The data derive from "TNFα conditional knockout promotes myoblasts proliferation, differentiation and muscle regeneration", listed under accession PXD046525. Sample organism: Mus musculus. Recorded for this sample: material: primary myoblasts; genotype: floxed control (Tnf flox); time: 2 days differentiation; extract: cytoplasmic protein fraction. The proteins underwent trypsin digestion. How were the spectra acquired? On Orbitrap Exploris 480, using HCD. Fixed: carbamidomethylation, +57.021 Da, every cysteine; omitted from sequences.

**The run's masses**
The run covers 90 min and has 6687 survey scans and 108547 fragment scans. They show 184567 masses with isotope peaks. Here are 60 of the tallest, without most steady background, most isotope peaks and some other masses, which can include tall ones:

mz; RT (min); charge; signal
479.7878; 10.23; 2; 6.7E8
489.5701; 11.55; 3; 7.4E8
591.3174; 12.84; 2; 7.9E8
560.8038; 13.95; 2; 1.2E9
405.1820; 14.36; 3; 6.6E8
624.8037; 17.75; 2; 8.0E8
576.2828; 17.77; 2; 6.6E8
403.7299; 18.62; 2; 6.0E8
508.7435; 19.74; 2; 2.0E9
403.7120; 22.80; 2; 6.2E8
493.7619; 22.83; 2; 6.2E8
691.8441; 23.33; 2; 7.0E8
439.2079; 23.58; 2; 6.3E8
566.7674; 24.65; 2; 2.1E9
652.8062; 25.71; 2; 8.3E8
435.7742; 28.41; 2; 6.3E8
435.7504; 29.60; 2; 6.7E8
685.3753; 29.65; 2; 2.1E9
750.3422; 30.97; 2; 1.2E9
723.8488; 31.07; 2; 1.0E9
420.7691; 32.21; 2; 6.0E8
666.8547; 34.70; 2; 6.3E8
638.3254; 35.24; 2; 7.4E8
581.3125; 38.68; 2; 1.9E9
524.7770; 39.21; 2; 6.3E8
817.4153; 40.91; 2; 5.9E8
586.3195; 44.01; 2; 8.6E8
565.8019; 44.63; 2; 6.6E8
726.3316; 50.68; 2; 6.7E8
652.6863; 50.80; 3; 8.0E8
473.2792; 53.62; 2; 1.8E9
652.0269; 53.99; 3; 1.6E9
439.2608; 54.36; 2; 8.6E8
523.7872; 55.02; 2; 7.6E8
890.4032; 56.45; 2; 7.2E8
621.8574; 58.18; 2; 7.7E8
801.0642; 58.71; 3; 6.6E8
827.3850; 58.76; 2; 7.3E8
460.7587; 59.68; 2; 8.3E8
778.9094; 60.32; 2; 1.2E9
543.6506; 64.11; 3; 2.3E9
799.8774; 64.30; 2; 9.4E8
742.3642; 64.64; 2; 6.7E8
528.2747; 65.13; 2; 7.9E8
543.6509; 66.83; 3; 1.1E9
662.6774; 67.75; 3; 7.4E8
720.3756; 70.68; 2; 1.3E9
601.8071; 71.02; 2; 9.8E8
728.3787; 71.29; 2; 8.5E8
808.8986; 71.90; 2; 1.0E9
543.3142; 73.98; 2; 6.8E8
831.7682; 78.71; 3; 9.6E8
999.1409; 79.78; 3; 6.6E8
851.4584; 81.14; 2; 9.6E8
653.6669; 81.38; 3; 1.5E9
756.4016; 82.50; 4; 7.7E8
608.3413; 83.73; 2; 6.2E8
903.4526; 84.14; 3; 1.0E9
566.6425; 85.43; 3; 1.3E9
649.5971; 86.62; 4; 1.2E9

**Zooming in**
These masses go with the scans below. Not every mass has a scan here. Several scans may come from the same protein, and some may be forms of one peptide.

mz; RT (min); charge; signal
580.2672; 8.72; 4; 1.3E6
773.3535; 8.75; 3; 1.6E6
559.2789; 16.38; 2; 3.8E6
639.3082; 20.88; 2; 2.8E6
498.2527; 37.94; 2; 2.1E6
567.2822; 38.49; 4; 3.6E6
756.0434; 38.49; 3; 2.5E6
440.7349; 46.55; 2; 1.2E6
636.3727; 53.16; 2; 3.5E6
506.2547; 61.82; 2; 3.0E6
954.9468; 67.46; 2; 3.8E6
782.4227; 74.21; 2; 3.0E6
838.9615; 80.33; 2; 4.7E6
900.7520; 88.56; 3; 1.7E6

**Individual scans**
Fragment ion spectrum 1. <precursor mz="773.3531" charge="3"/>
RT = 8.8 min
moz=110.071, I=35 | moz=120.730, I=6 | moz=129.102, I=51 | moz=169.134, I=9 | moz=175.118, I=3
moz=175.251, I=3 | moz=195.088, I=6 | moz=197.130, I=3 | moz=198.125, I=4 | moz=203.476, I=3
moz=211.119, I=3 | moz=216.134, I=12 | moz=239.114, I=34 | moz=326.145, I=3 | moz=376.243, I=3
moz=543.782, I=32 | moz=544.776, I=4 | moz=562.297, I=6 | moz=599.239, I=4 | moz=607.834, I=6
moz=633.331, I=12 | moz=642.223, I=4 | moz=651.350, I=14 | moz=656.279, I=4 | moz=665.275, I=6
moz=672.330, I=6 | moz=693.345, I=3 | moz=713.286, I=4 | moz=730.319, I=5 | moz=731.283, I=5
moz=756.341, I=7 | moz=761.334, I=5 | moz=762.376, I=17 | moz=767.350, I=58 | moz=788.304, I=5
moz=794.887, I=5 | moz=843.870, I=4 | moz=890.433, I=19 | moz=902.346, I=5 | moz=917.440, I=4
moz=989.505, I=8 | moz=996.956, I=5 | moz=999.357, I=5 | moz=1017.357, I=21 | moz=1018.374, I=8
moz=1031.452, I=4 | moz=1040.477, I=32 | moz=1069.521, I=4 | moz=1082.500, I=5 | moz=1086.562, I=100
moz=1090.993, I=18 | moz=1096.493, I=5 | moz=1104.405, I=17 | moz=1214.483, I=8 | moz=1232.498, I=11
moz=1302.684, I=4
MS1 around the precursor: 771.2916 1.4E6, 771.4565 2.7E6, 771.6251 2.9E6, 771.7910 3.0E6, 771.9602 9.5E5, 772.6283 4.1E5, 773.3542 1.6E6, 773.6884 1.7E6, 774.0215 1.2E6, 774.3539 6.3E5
Fragment assignments: 1086.562 y10, 767.350 precursor-H2O+++, 110.071 Imm-H, 239.114 b2, 543.782 y10++, 1040.477 y20++, 1017.357 b10, 890.433 y8, 1090.993 y21++, 1104.405 b11, 762.376 y7, 651.350 y12++, 216.134 SK internal, 633.331 y6, 1232.498 b12, 169.134 PV-CO internal, 1214.483 b12-H2O, 989.505 y9, 665.275 b13++, 562.297 y5, 607.834 y11++, 731.283 b7, 999.357 b10-H2O, 902.346 b9, 996.956 y19++, 788.304 b8, 1082.500 y21-NH3++, 198.125 SK-H2O internal, 656.279 b13-H2O++, 1069.521 y10-NH3, 642.223 b6-H2O, 1031.452 y20-H2O++, 326.145 b3, 197.130 PV internal, 175.118 y1, 211.119 a2
Peptide candidates:
#1 HTSCSSAGNDSKPVQEASNVSR (99%)
From: Stromal interaction molecule 2 (Stim2, P83093)

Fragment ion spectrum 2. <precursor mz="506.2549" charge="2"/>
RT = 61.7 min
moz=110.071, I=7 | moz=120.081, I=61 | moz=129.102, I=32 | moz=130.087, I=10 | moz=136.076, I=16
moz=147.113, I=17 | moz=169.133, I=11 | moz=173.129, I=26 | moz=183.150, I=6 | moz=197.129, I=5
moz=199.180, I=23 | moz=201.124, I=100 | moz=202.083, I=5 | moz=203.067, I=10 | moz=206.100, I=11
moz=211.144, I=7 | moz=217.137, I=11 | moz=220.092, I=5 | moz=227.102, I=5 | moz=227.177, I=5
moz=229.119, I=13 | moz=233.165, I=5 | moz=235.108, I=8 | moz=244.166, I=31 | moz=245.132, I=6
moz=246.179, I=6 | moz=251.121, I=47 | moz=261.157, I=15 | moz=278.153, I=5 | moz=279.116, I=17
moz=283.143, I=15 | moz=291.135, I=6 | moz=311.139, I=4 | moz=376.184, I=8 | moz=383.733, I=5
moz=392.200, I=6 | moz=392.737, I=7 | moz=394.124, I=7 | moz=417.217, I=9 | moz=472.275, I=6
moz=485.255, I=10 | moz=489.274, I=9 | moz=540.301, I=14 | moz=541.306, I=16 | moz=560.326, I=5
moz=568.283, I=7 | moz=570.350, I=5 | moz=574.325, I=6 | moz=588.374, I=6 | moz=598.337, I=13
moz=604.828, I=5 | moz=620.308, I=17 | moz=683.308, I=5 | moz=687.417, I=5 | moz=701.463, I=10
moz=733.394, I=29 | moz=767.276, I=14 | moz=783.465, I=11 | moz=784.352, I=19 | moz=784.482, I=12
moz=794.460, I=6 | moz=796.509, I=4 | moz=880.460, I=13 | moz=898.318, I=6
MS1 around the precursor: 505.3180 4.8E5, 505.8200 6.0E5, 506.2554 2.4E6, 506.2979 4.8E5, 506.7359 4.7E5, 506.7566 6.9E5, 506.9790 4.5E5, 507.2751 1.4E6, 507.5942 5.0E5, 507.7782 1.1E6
Fragment assignments: 120.081 Imm-F, 251.121 a2, 129.102 y1-H2O, 733.394 y6, 147.113 y1, 279.116 b2, 620.308 y5, 261.157 y2, 880.460 y7, 130.087 y1-NH3, 489.274 y4, 376.184 y3, 392.200 b3
Peptide candidates:
#1 MFLMLDNK (99%)
From: Signal transducer and activator of transcription 1 (Stat1, P42225)

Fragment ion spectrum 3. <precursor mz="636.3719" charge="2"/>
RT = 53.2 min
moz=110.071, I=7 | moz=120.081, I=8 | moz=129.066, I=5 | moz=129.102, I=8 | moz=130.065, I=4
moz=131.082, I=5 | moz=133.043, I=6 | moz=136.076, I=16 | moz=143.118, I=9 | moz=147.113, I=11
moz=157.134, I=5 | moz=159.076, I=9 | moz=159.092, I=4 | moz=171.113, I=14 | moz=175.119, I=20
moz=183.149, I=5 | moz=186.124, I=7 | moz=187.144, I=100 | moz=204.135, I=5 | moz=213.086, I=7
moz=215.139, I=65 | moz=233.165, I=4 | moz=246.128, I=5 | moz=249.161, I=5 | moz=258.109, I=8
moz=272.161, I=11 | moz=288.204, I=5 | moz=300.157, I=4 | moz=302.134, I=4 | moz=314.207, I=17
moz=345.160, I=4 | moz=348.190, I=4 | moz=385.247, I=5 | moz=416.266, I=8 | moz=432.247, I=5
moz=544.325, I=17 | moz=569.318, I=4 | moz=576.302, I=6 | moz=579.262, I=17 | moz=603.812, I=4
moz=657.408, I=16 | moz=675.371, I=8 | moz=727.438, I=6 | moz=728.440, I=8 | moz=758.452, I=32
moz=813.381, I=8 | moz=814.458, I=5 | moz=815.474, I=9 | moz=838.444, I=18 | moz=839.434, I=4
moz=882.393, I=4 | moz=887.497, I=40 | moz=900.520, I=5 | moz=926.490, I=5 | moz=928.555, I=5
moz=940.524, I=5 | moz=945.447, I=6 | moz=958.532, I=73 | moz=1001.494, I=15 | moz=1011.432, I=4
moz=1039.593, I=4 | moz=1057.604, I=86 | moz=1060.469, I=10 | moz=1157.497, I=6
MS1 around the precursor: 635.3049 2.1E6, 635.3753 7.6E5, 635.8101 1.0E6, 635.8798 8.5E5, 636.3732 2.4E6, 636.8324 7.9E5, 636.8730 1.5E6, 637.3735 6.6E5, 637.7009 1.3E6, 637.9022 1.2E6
Fragment assignments: 187.144 a2, 1057.604 y9, 958.532 y8, 215.139 b2, 887.497 y7, 758.452 y6, 175.119 y1, 314.207 b3, 544.325 y4, 657.408 y5, 171.113 VA internal, 143.118 VA-CO internal, 416.266 y3, 288.204 y2, 940.524 y8-H2O, 385.247 b4, 300.157 VAE internal, 1039.593 y9-H2O, 302.134 AET internal
Peptide candidates:
#1 TIVAETLQQIR (99%)
From: Signal transducer and activator of transcription 1 (Stat1, P42225)

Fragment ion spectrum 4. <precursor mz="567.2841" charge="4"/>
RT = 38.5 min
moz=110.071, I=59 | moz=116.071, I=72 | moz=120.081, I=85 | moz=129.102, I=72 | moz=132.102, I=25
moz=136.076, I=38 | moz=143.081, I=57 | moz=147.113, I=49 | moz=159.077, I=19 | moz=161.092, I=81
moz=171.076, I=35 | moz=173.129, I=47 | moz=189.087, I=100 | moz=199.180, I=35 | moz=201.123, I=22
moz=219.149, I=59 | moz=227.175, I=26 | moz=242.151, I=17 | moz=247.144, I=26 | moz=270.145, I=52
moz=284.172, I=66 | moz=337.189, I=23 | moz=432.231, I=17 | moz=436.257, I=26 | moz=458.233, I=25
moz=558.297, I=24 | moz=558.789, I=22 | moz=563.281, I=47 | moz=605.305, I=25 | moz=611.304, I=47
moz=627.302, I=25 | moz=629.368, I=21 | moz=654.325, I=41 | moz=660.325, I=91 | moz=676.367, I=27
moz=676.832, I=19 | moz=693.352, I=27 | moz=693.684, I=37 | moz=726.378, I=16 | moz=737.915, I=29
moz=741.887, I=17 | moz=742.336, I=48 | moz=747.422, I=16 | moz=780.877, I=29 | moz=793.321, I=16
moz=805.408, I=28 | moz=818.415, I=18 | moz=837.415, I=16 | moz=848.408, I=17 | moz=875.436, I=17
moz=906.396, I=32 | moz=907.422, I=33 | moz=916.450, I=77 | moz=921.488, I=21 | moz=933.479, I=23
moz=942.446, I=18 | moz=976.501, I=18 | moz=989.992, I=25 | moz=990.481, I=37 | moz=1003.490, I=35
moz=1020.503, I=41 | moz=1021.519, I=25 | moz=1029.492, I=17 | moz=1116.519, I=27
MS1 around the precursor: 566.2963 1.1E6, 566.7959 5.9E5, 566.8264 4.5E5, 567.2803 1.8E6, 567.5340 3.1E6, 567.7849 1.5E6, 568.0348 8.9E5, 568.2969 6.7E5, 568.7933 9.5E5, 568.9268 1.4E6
Fragment assignments: 189.087 b2, 660.325 y18+++, 120.081 Imm-F, 161.092 a2, 916.450 y17++, 129.102 y1-H2O, 284.172 y2, 219.149 VF-CO internal, 110.071 Imm-H, 270.145 b3-H2O, 147.113 y1, 742.336 y6, 173.129 TV-CO internal, 611.304 y17+++, 693.684 y19+++ isotope, 171.076 b2-H2O, 780.877 y14++, 1116.519 y10, 693.352 y19+++, 247.144 VF internal, 989.992 y18++, 627.302 y5, 201.123 TV internal, 159.077 GT internal, 942.446 y8, 1029.492 y9, 837.415 y15++
Peptide candidates:
#1 STVFGTLHVAHSSSLDEVDHK (99%)
From: Stromal interaction molecule 2 (Stim2, P83093)

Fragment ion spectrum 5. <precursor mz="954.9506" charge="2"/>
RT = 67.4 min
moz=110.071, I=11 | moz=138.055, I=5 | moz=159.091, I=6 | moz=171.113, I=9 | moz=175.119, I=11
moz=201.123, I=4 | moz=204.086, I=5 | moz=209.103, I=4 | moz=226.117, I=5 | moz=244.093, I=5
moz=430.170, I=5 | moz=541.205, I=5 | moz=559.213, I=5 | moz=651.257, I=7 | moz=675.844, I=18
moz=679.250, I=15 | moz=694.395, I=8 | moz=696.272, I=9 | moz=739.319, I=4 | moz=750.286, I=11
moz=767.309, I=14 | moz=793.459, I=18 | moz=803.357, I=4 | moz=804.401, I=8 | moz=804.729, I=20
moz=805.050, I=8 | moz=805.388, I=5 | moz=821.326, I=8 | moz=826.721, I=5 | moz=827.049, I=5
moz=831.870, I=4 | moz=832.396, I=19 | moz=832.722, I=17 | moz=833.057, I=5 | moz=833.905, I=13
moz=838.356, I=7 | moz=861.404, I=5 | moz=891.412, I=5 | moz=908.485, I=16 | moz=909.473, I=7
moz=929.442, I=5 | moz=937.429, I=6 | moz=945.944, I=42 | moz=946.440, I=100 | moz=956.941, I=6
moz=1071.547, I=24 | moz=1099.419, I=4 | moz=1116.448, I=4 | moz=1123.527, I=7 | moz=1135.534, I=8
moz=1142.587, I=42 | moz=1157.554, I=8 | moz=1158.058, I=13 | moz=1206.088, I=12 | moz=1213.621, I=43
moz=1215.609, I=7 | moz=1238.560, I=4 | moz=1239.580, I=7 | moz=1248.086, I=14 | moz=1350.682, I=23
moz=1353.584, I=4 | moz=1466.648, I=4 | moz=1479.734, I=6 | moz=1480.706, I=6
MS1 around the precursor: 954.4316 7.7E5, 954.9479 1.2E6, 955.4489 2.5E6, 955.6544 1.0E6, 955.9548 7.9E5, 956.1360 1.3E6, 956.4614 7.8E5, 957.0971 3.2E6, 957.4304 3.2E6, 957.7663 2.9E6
Fragment assignments: 946.440 precursor-NH3++, 1213.621 y11, 1142.587 y10, 945.944 precursor-H2O++, 1071.547 y9, 1350.682 y12, 675.844 y12++, 793.459 y7, 908.485 y8, 679.250 b5-NH3, 767.309 b6, 750.286 b6-NH3, 110.071 Imm-H, 175.119 y1, 696.272 b5, 694.395 y6, 821.326 b7-NH3, 838.356 b7, 159.091 Imm-W, 1479.734 y13, 244.093 b2, 541.205 b4-H2O, 430.170 b3, 559.213 b4, 209.103 HA internal, 1116.448 b9, 739.319 a6, 1099.419 b9-NH3
Peptide candidates:
#1 QDWEHAAYDVSFATIR (99%)
From: Signal transducer and activator of transcription 1 (Stat1, P42225)

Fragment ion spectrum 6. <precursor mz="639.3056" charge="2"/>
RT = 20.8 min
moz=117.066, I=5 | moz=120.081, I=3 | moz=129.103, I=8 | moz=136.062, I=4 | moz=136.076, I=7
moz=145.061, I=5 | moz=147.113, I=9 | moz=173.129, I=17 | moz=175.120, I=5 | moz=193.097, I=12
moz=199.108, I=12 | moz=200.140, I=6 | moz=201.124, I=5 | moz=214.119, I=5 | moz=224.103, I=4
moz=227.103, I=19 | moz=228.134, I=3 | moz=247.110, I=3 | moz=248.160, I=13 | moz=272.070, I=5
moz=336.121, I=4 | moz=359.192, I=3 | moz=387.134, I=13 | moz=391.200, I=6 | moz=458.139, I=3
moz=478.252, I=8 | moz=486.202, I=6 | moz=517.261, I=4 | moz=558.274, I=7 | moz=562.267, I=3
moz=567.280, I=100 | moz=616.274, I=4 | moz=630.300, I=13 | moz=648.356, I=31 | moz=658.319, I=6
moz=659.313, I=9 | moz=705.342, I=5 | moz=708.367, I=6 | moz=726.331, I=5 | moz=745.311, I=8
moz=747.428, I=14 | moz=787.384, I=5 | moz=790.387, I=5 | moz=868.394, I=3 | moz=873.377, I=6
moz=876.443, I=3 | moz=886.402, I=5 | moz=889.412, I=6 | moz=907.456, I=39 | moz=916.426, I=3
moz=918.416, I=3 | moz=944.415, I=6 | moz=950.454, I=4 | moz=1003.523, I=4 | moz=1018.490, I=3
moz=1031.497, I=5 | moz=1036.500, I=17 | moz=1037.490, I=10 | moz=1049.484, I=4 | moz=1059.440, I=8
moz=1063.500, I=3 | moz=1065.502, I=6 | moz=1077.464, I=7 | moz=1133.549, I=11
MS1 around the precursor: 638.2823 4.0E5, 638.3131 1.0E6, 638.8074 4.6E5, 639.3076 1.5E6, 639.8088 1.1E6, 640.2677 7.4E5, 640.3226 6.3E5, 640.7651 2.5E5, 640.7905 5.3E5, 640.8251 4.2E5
Fragment assignments: 567.280 y10++, 907.456 y8, 648.356 y6, 227.103 PE internal, 1036.500 y9, 747.428 y7, 387.134 PEC internal, 630.300 precursor-H2O++, 248.160 y2, 199.108 PE-CO internal, 1133.549 y10, 147.113 y1, 478.252 y4, 129.103 y1-H2O, 558.274 y10-H2O++, 486.202 PECV internal, 214.119 a3, 145.061 b2, 117.066 a2, 224.103 b3-H2O, 1018.490 y9-H2O, 359.192 y3-H2O
Peptide candidates:
#1 GSPECVGLTETK (99%)
From: Stromal interaction molecule 2 (Stim2, P83093)

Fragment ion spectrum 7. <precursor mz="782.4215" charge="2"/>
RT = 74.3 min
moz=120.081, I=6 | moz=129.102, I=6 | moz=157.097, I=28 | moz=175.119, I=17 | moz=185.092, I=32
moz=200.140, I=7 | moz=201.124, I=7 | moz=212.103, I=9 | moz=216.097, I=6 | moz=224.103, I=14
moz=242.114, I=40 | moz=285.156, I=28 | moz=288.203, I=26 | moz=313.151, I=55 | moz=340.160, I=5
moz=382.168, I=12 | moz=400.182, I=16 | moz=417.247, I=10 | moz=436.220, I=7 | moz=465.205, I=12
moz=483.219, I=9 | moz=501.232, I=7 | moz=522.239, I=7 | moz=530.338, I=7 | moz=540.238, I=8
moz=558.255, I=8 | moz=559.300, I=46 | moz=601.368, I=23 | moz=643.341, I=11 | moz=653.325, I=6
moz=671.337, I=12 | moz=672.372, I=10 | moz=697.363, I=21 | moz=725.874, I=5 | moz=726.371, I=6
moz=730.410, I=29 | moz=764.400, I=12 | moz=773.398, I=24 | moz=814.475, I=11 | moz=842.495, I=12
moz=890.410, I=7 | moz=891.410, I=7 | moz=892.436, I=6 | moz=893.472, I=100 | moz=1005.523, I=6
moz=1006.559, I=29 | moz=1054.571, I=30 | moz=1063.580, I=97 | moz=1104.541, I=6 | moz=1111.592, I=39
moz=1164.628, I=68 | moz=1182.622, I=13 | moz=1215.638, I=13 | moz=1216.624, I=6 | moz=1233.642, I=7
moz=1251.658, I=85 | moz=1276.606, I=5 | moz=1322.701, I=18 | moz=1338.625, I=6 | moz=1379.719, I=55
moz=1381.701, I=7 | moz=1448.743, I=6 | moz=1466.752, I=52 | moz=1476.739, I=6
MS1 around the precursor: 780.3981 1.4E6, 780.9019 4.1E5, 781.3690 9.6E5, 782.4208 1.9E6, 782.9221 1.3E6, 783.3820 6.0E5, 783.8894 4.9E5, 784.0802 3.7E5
Fragment assignments: 1164.628 y11-H2O, 559.300 y4, 1111.592 y10, 1054.571 y9, 773.398 precursor-H2O++, 697.363 y13++, 175.119 y1, 1182.622 y11, 842.495 y7, 672.372 y5, 436.220 b5-NH3, 1005.523 b11, 726.371 y14++ isotope, 892.436 b10, 340.160 GPNA internal, 725.874 y14++
Peptide candidates:
#1 LGPNAGPDGLIPWTR (99%)
From: Signal transducer and activator of transcription 1 (Stat1, P42225)

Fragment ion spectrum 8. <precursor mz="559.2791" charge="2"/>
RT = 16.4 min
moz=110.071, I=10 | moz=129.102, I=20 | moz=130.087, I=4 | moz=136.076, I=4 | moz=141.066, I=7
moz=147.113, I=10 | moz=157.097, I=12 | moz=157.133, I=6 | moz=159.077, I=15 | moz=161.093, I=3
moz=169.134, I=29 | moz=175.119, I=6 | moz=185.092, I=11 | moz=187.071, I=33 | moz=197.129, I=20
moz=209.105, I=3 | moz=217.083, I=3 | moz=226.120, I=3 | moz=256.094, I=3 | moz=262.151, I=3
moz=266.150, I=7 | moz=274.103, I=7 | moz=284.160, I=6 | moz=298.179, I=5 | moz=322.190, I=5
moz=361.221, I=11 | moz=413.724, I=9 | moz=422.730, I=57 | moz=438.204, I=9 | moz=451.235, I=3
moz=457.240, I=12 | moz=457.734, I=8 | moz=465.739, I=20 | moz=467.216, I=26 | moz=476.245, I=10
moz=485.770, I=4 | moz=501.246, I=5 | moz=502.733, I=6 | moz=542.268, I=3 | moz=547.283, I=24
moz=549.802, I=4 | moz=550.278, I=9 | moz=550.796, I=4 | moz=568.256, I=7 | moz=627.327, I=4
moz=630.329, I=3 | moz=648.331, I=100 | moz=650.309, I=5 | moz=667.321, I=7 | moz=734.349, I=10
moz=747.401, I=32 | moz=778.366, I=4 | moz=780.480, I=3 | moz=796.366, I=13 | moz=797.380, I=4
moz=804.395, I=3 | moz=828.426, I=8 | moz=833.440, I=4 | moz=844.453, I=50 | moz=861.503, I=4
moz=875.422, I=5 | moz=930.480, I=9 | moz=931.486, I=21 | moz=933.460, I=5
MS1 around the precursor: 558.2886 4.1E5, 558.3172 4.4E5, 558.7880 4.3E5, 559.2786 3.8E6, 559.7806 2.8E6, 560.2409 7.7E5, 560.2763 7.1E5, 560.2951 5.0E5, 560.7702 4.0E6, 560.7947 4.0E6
Fragment assignments: 648.331 y6, 422.730 y8++, 844.453 y8, 187.071 b2, 747.401 y7, 169.134 PV-CO internal, 547.283 y5, 931.486 y9, 197.129 PV internal, 159.077 a2, 157.097 SP-CO internal, 457.240 y9-H2O++, 185.092 SP internal, 361.221 y3, 476.245 y4, 550.278 precursor-H2O++, 413.724 y8-H2O++, 457.734 y9-NH3++, 274.103 b3, 266.150 SPV-H2O internal, 284.160 SPV internal, 175.119 y1, 298.179 PVT internal, 262.151 y2, 217.083 ES internal, 256.094 b3-H2O
Peptide candidates:
#1 GESPVTADVSR (99%)
From: Stromal interaction molecule 2 (Stim2, P83093)

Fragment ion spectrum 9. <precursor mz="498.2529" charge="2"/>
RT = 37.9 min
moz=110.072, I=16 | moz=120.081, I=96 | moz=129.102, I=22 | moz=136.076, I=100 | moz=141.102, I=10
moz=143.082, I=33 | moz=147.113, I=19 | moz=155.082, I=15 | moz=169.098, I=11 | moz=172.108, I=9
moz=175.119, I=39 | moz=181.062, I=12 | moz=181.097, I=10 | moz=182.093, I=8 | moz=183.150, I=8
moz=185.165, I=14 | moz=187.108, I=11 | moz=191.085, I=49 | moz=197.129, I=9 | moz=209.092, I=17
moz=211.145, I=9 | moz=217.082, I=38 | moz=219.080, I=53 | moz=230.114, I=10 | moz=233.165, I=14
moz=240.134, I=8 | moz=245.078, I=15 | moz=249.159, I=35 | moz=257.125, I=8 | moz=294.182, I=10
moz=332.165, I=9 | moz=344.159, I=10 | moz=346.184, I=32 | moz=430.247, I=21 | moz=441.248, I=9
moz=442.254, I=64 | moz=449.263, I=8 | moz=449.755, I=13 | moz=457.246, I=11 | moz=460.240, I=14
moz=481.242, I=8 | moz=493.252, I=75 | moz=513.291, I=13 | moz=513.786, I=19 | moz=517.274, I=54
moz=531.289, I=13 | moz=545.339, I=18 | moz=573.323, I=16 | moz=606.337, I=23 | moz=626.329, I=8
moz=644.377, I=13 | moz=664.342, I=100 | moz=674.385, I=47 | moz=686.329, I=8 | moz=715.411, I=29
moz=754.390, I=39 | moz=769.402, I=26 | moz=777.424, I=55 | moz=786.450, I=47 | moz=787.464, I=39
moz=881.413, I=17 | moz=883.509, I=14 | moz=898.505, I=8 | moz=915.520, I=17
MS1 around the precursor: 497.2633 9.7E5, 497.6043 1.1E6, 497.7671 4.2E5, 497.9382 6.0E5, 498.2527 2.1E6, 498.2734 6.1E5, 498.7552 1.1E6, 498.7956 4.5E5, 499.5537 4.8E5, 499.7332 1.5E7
Fragment assignments: 664.342 y6, 120.081 Imm-F, 777.424 y7, 517.274 y5, 219.080 b2, 191.085 a2, 175.119 y1, 332.165 b3
Peptide candidates:
#1 SMIFSPASR (98%)
From: Stromal interaction molecule 2 (Stim2, P83093)

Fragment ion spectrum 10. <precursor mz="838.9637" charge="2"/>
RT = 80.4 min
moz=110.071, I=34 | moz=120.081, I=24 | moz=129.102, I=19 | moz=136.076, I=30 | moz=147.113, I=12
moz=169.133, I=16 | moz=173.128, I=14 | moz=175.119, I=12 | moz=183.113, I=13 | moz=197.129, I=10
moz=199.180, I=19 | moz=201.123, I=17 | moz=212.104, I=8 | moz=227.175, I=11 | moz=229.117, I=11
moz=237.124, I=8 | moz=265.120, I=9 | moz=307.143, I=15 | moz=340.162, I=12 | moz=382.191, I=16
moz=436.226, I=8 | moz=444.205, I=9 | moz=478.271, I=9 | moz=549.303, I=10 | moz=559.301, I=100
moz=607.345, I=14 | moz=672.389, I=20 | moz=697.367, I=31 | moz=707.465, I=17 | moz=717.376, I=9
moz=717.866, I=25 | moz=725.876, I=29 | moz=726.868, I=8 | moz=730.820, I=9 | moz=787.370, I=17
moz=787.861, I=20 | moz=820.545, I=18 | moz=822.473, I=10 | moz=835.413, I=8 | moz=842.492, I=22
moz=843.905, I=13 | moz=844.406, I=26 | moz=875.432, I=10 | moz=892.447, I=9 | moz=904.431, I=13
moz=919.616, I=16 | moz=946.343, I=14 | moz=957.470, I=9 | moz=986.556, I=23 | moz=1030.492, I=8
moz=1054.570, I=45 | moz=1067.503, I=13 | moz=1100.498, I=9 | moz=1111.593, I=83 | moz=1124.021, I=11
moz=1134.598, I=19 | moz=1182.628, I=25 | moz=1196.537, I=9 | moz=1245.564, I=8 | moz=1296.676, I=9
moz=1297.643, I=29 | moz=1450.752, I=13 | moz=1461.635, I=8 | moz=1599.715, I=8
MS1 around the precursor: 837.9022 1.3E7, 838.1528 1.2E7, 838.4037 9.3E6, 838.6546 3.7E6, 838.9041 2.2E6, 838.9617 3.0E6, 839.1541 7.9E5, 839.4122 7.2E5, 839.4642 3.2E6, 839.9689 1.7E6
Compared with scan 7, this peptide measures about 113.08 Da heavier. The peaks in common include that scan's y1, y4, y7, y9, y10, y11, y13++ and y14++.
Fragment assignments: 559.301 y4, 1111.593 y10, 1054.570 y9, 697.367 y13++, 725.876 y14++, 1182.628 y11, 842.492 y7, 672.389 y5, 199.180 a2, 1450.752 y14, 175.119 y1, 340.162 GPNA internal, 227.175 b2, 875.432 b10-NH3, 549.303 b6-NH3, 892.447 b10, 1296.676 y12, 478.271 b5-NH3, 212.104 PN internal
Peptide candidates:
#1 LLGPNAGPDGLIPWTR (99%)
From: Signal transducer and activator of transcription 1 (Stat1, P42225)

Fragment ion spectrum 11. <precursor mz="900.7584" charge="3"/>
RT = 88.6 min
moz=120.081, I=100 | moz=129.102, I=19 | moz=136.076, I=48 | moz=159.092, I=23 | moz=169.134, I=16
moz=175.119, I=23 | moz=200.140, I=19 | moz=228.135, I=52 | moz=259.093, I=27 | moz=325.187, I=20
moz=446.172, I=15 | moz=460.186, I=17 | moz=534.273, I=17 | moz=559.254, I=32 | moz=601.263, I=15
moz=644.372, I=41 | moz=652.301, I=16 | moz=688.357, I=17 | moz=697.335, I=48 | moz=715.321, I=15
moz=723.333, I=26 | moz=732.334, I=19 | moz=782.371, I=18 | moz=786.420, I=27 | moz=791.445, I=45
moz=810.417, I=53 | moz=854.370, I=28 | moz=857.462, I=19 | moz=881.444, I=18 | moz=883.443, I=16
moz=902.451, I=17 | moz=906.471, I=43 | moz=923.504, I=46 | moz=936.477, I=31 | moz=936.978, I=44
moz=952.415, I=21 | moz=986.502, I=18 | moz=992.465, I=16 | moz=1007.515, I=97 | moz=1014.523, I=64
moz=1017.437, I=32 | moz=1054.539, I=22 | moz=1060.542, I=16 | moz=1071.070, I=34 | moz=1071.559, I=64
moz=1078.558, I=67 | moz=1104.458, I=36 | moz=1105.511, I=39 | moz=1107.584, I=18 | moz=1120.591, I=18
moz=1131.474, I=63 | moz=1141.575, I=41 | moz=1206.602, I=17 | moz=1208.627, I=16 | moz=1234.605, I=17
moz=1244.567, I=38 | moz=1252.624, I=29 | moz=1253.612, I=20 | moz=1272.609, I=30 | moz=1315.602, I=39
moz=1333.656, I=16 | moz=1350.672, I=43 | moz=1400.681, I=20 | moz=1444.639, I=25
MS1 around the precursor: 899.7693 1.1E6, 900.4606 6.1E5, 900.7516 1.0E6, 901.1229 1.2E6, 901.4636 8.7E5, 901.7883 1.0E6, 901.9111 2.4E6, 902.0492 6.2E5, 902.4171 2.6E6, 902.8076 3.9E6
Fragment assignments: 120.081 Imm-F, 810.417 y6, 228.135 b2, 697.335 y5, 136.076 Imm-Y, 923.504 y7, 906.471 y7-NH3, 1141.575 y9, 1104.458 b9, 1272.609 y10, 1054.539 y8, 325.187 PVQ internal, 1400.681 y11, 129.102 y1-H2O, 200.140 a2, 732.334 b6, 534.273 y4
Peptide candidates:
#1 NLQDNFQEDPVQMSMIIYNCLK (99%)
From: Signal transducer and activator of transcription 1 (Stat1, P42225)

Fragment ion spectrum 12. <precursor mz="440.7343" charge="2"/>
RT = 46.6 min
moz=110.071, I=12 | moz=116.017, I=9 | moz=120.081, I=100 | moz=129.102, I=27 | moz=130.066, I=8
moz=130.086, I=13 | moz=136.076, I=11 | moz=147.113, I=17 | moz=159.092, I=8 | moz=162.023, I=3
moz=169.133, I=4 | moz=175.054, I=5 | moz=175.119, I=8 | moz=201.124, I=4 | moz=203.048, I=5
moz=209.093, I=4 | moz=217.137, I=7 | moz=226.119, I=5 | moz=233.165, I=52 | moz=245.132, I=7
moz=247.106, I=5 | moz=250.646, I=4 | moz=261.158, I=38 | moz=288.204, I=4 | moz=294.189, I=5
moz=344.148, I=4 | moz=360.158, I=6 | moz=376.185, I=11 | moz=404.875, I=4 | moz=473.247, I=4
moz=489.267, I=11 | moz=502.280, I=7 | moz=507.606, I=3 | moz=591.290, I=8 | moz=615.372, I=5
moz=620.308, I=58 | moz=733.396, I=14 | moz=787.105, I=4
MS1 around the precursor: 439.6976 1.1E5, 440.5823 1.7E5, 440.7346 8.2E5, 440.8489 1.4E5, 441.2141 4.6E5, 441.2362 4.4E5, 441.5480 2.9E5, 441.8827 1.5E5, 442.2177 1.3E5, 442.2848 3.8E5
Relative to scan 2, this peptide measures about 131.04 Da lighter. Recurring here: that scan's y1, y3, y4 and y6. Shifted by that mass: that scan's b3 to 261.158 (b2 here).
Fragment assignments: 120.081 Imm-F, 620.308 b5, 233.165 a2, 261.158 b2, 129.102 y1-H2O, 147.113 y1, 733.396 y6, 130.086 y1-NH3, 376.185 y3, 489.267 y4, 245.132 LM internal, 217.137 LM-CO internal, 360.158 MLD internal
Peptide candidates:
#1 FLMLDNK (99%)
From: Signal transducer and activator of transcription 1 (Stat1, P42225)

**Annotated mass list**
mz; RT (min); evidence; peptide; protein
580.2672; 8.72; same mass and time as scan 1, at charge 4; HTSCSSAGNDSKPVQEASNVSR; Stim2
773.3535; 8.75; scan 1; HTSCSSAGNDSKPVQEASNVSR; Stim2
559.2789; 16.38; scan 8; GESPVTADVSR; Stim2
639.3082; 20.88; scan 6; GSPECVGLTETK; Stim2
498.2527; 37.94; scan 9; SMIFSPASR; Stim2
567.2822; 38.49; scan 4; STVFGTLHVAHSSSLDEVDHK; Stim2
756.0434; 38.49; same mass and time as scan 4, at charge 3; STVFGTLHVAHSSSLDEVDHK; Stim2
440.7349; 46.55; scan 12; FLMLDNK; Stat1
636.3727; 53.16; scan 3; TIVAETLQQIR; Stat1
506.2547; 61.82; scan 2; MFLMLDNK; Stat1
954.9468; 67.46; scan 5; QDWEHAAYDVSFATIR; Stat1
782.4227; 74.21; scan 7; LGPNAGPDGLIPWTR; Stat1
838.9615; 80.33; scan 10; LLGPNAGPDGLIPWTR; Stat1
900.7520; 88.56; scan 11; NLQDNFQEDPVQMSMIIYNCLK; Stat1

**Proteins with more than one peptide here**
- Scans 1, 4, 6, 8 and 9: 5 peptides of Stromal interaction molecule 2 (Stim2, P83093). These scans cover residues 392-412, 638-669 and 695-716 of its 746 residues.
- Scans 2, 3, 5, 7, 10, 11 and 12: 7 peptides of Signal transducer and activator of transcription 1 (Stat1, P42225). These scans cover residues 41-56, 89-110, 202-209, 264-274 and 526-541 of its 749 residues.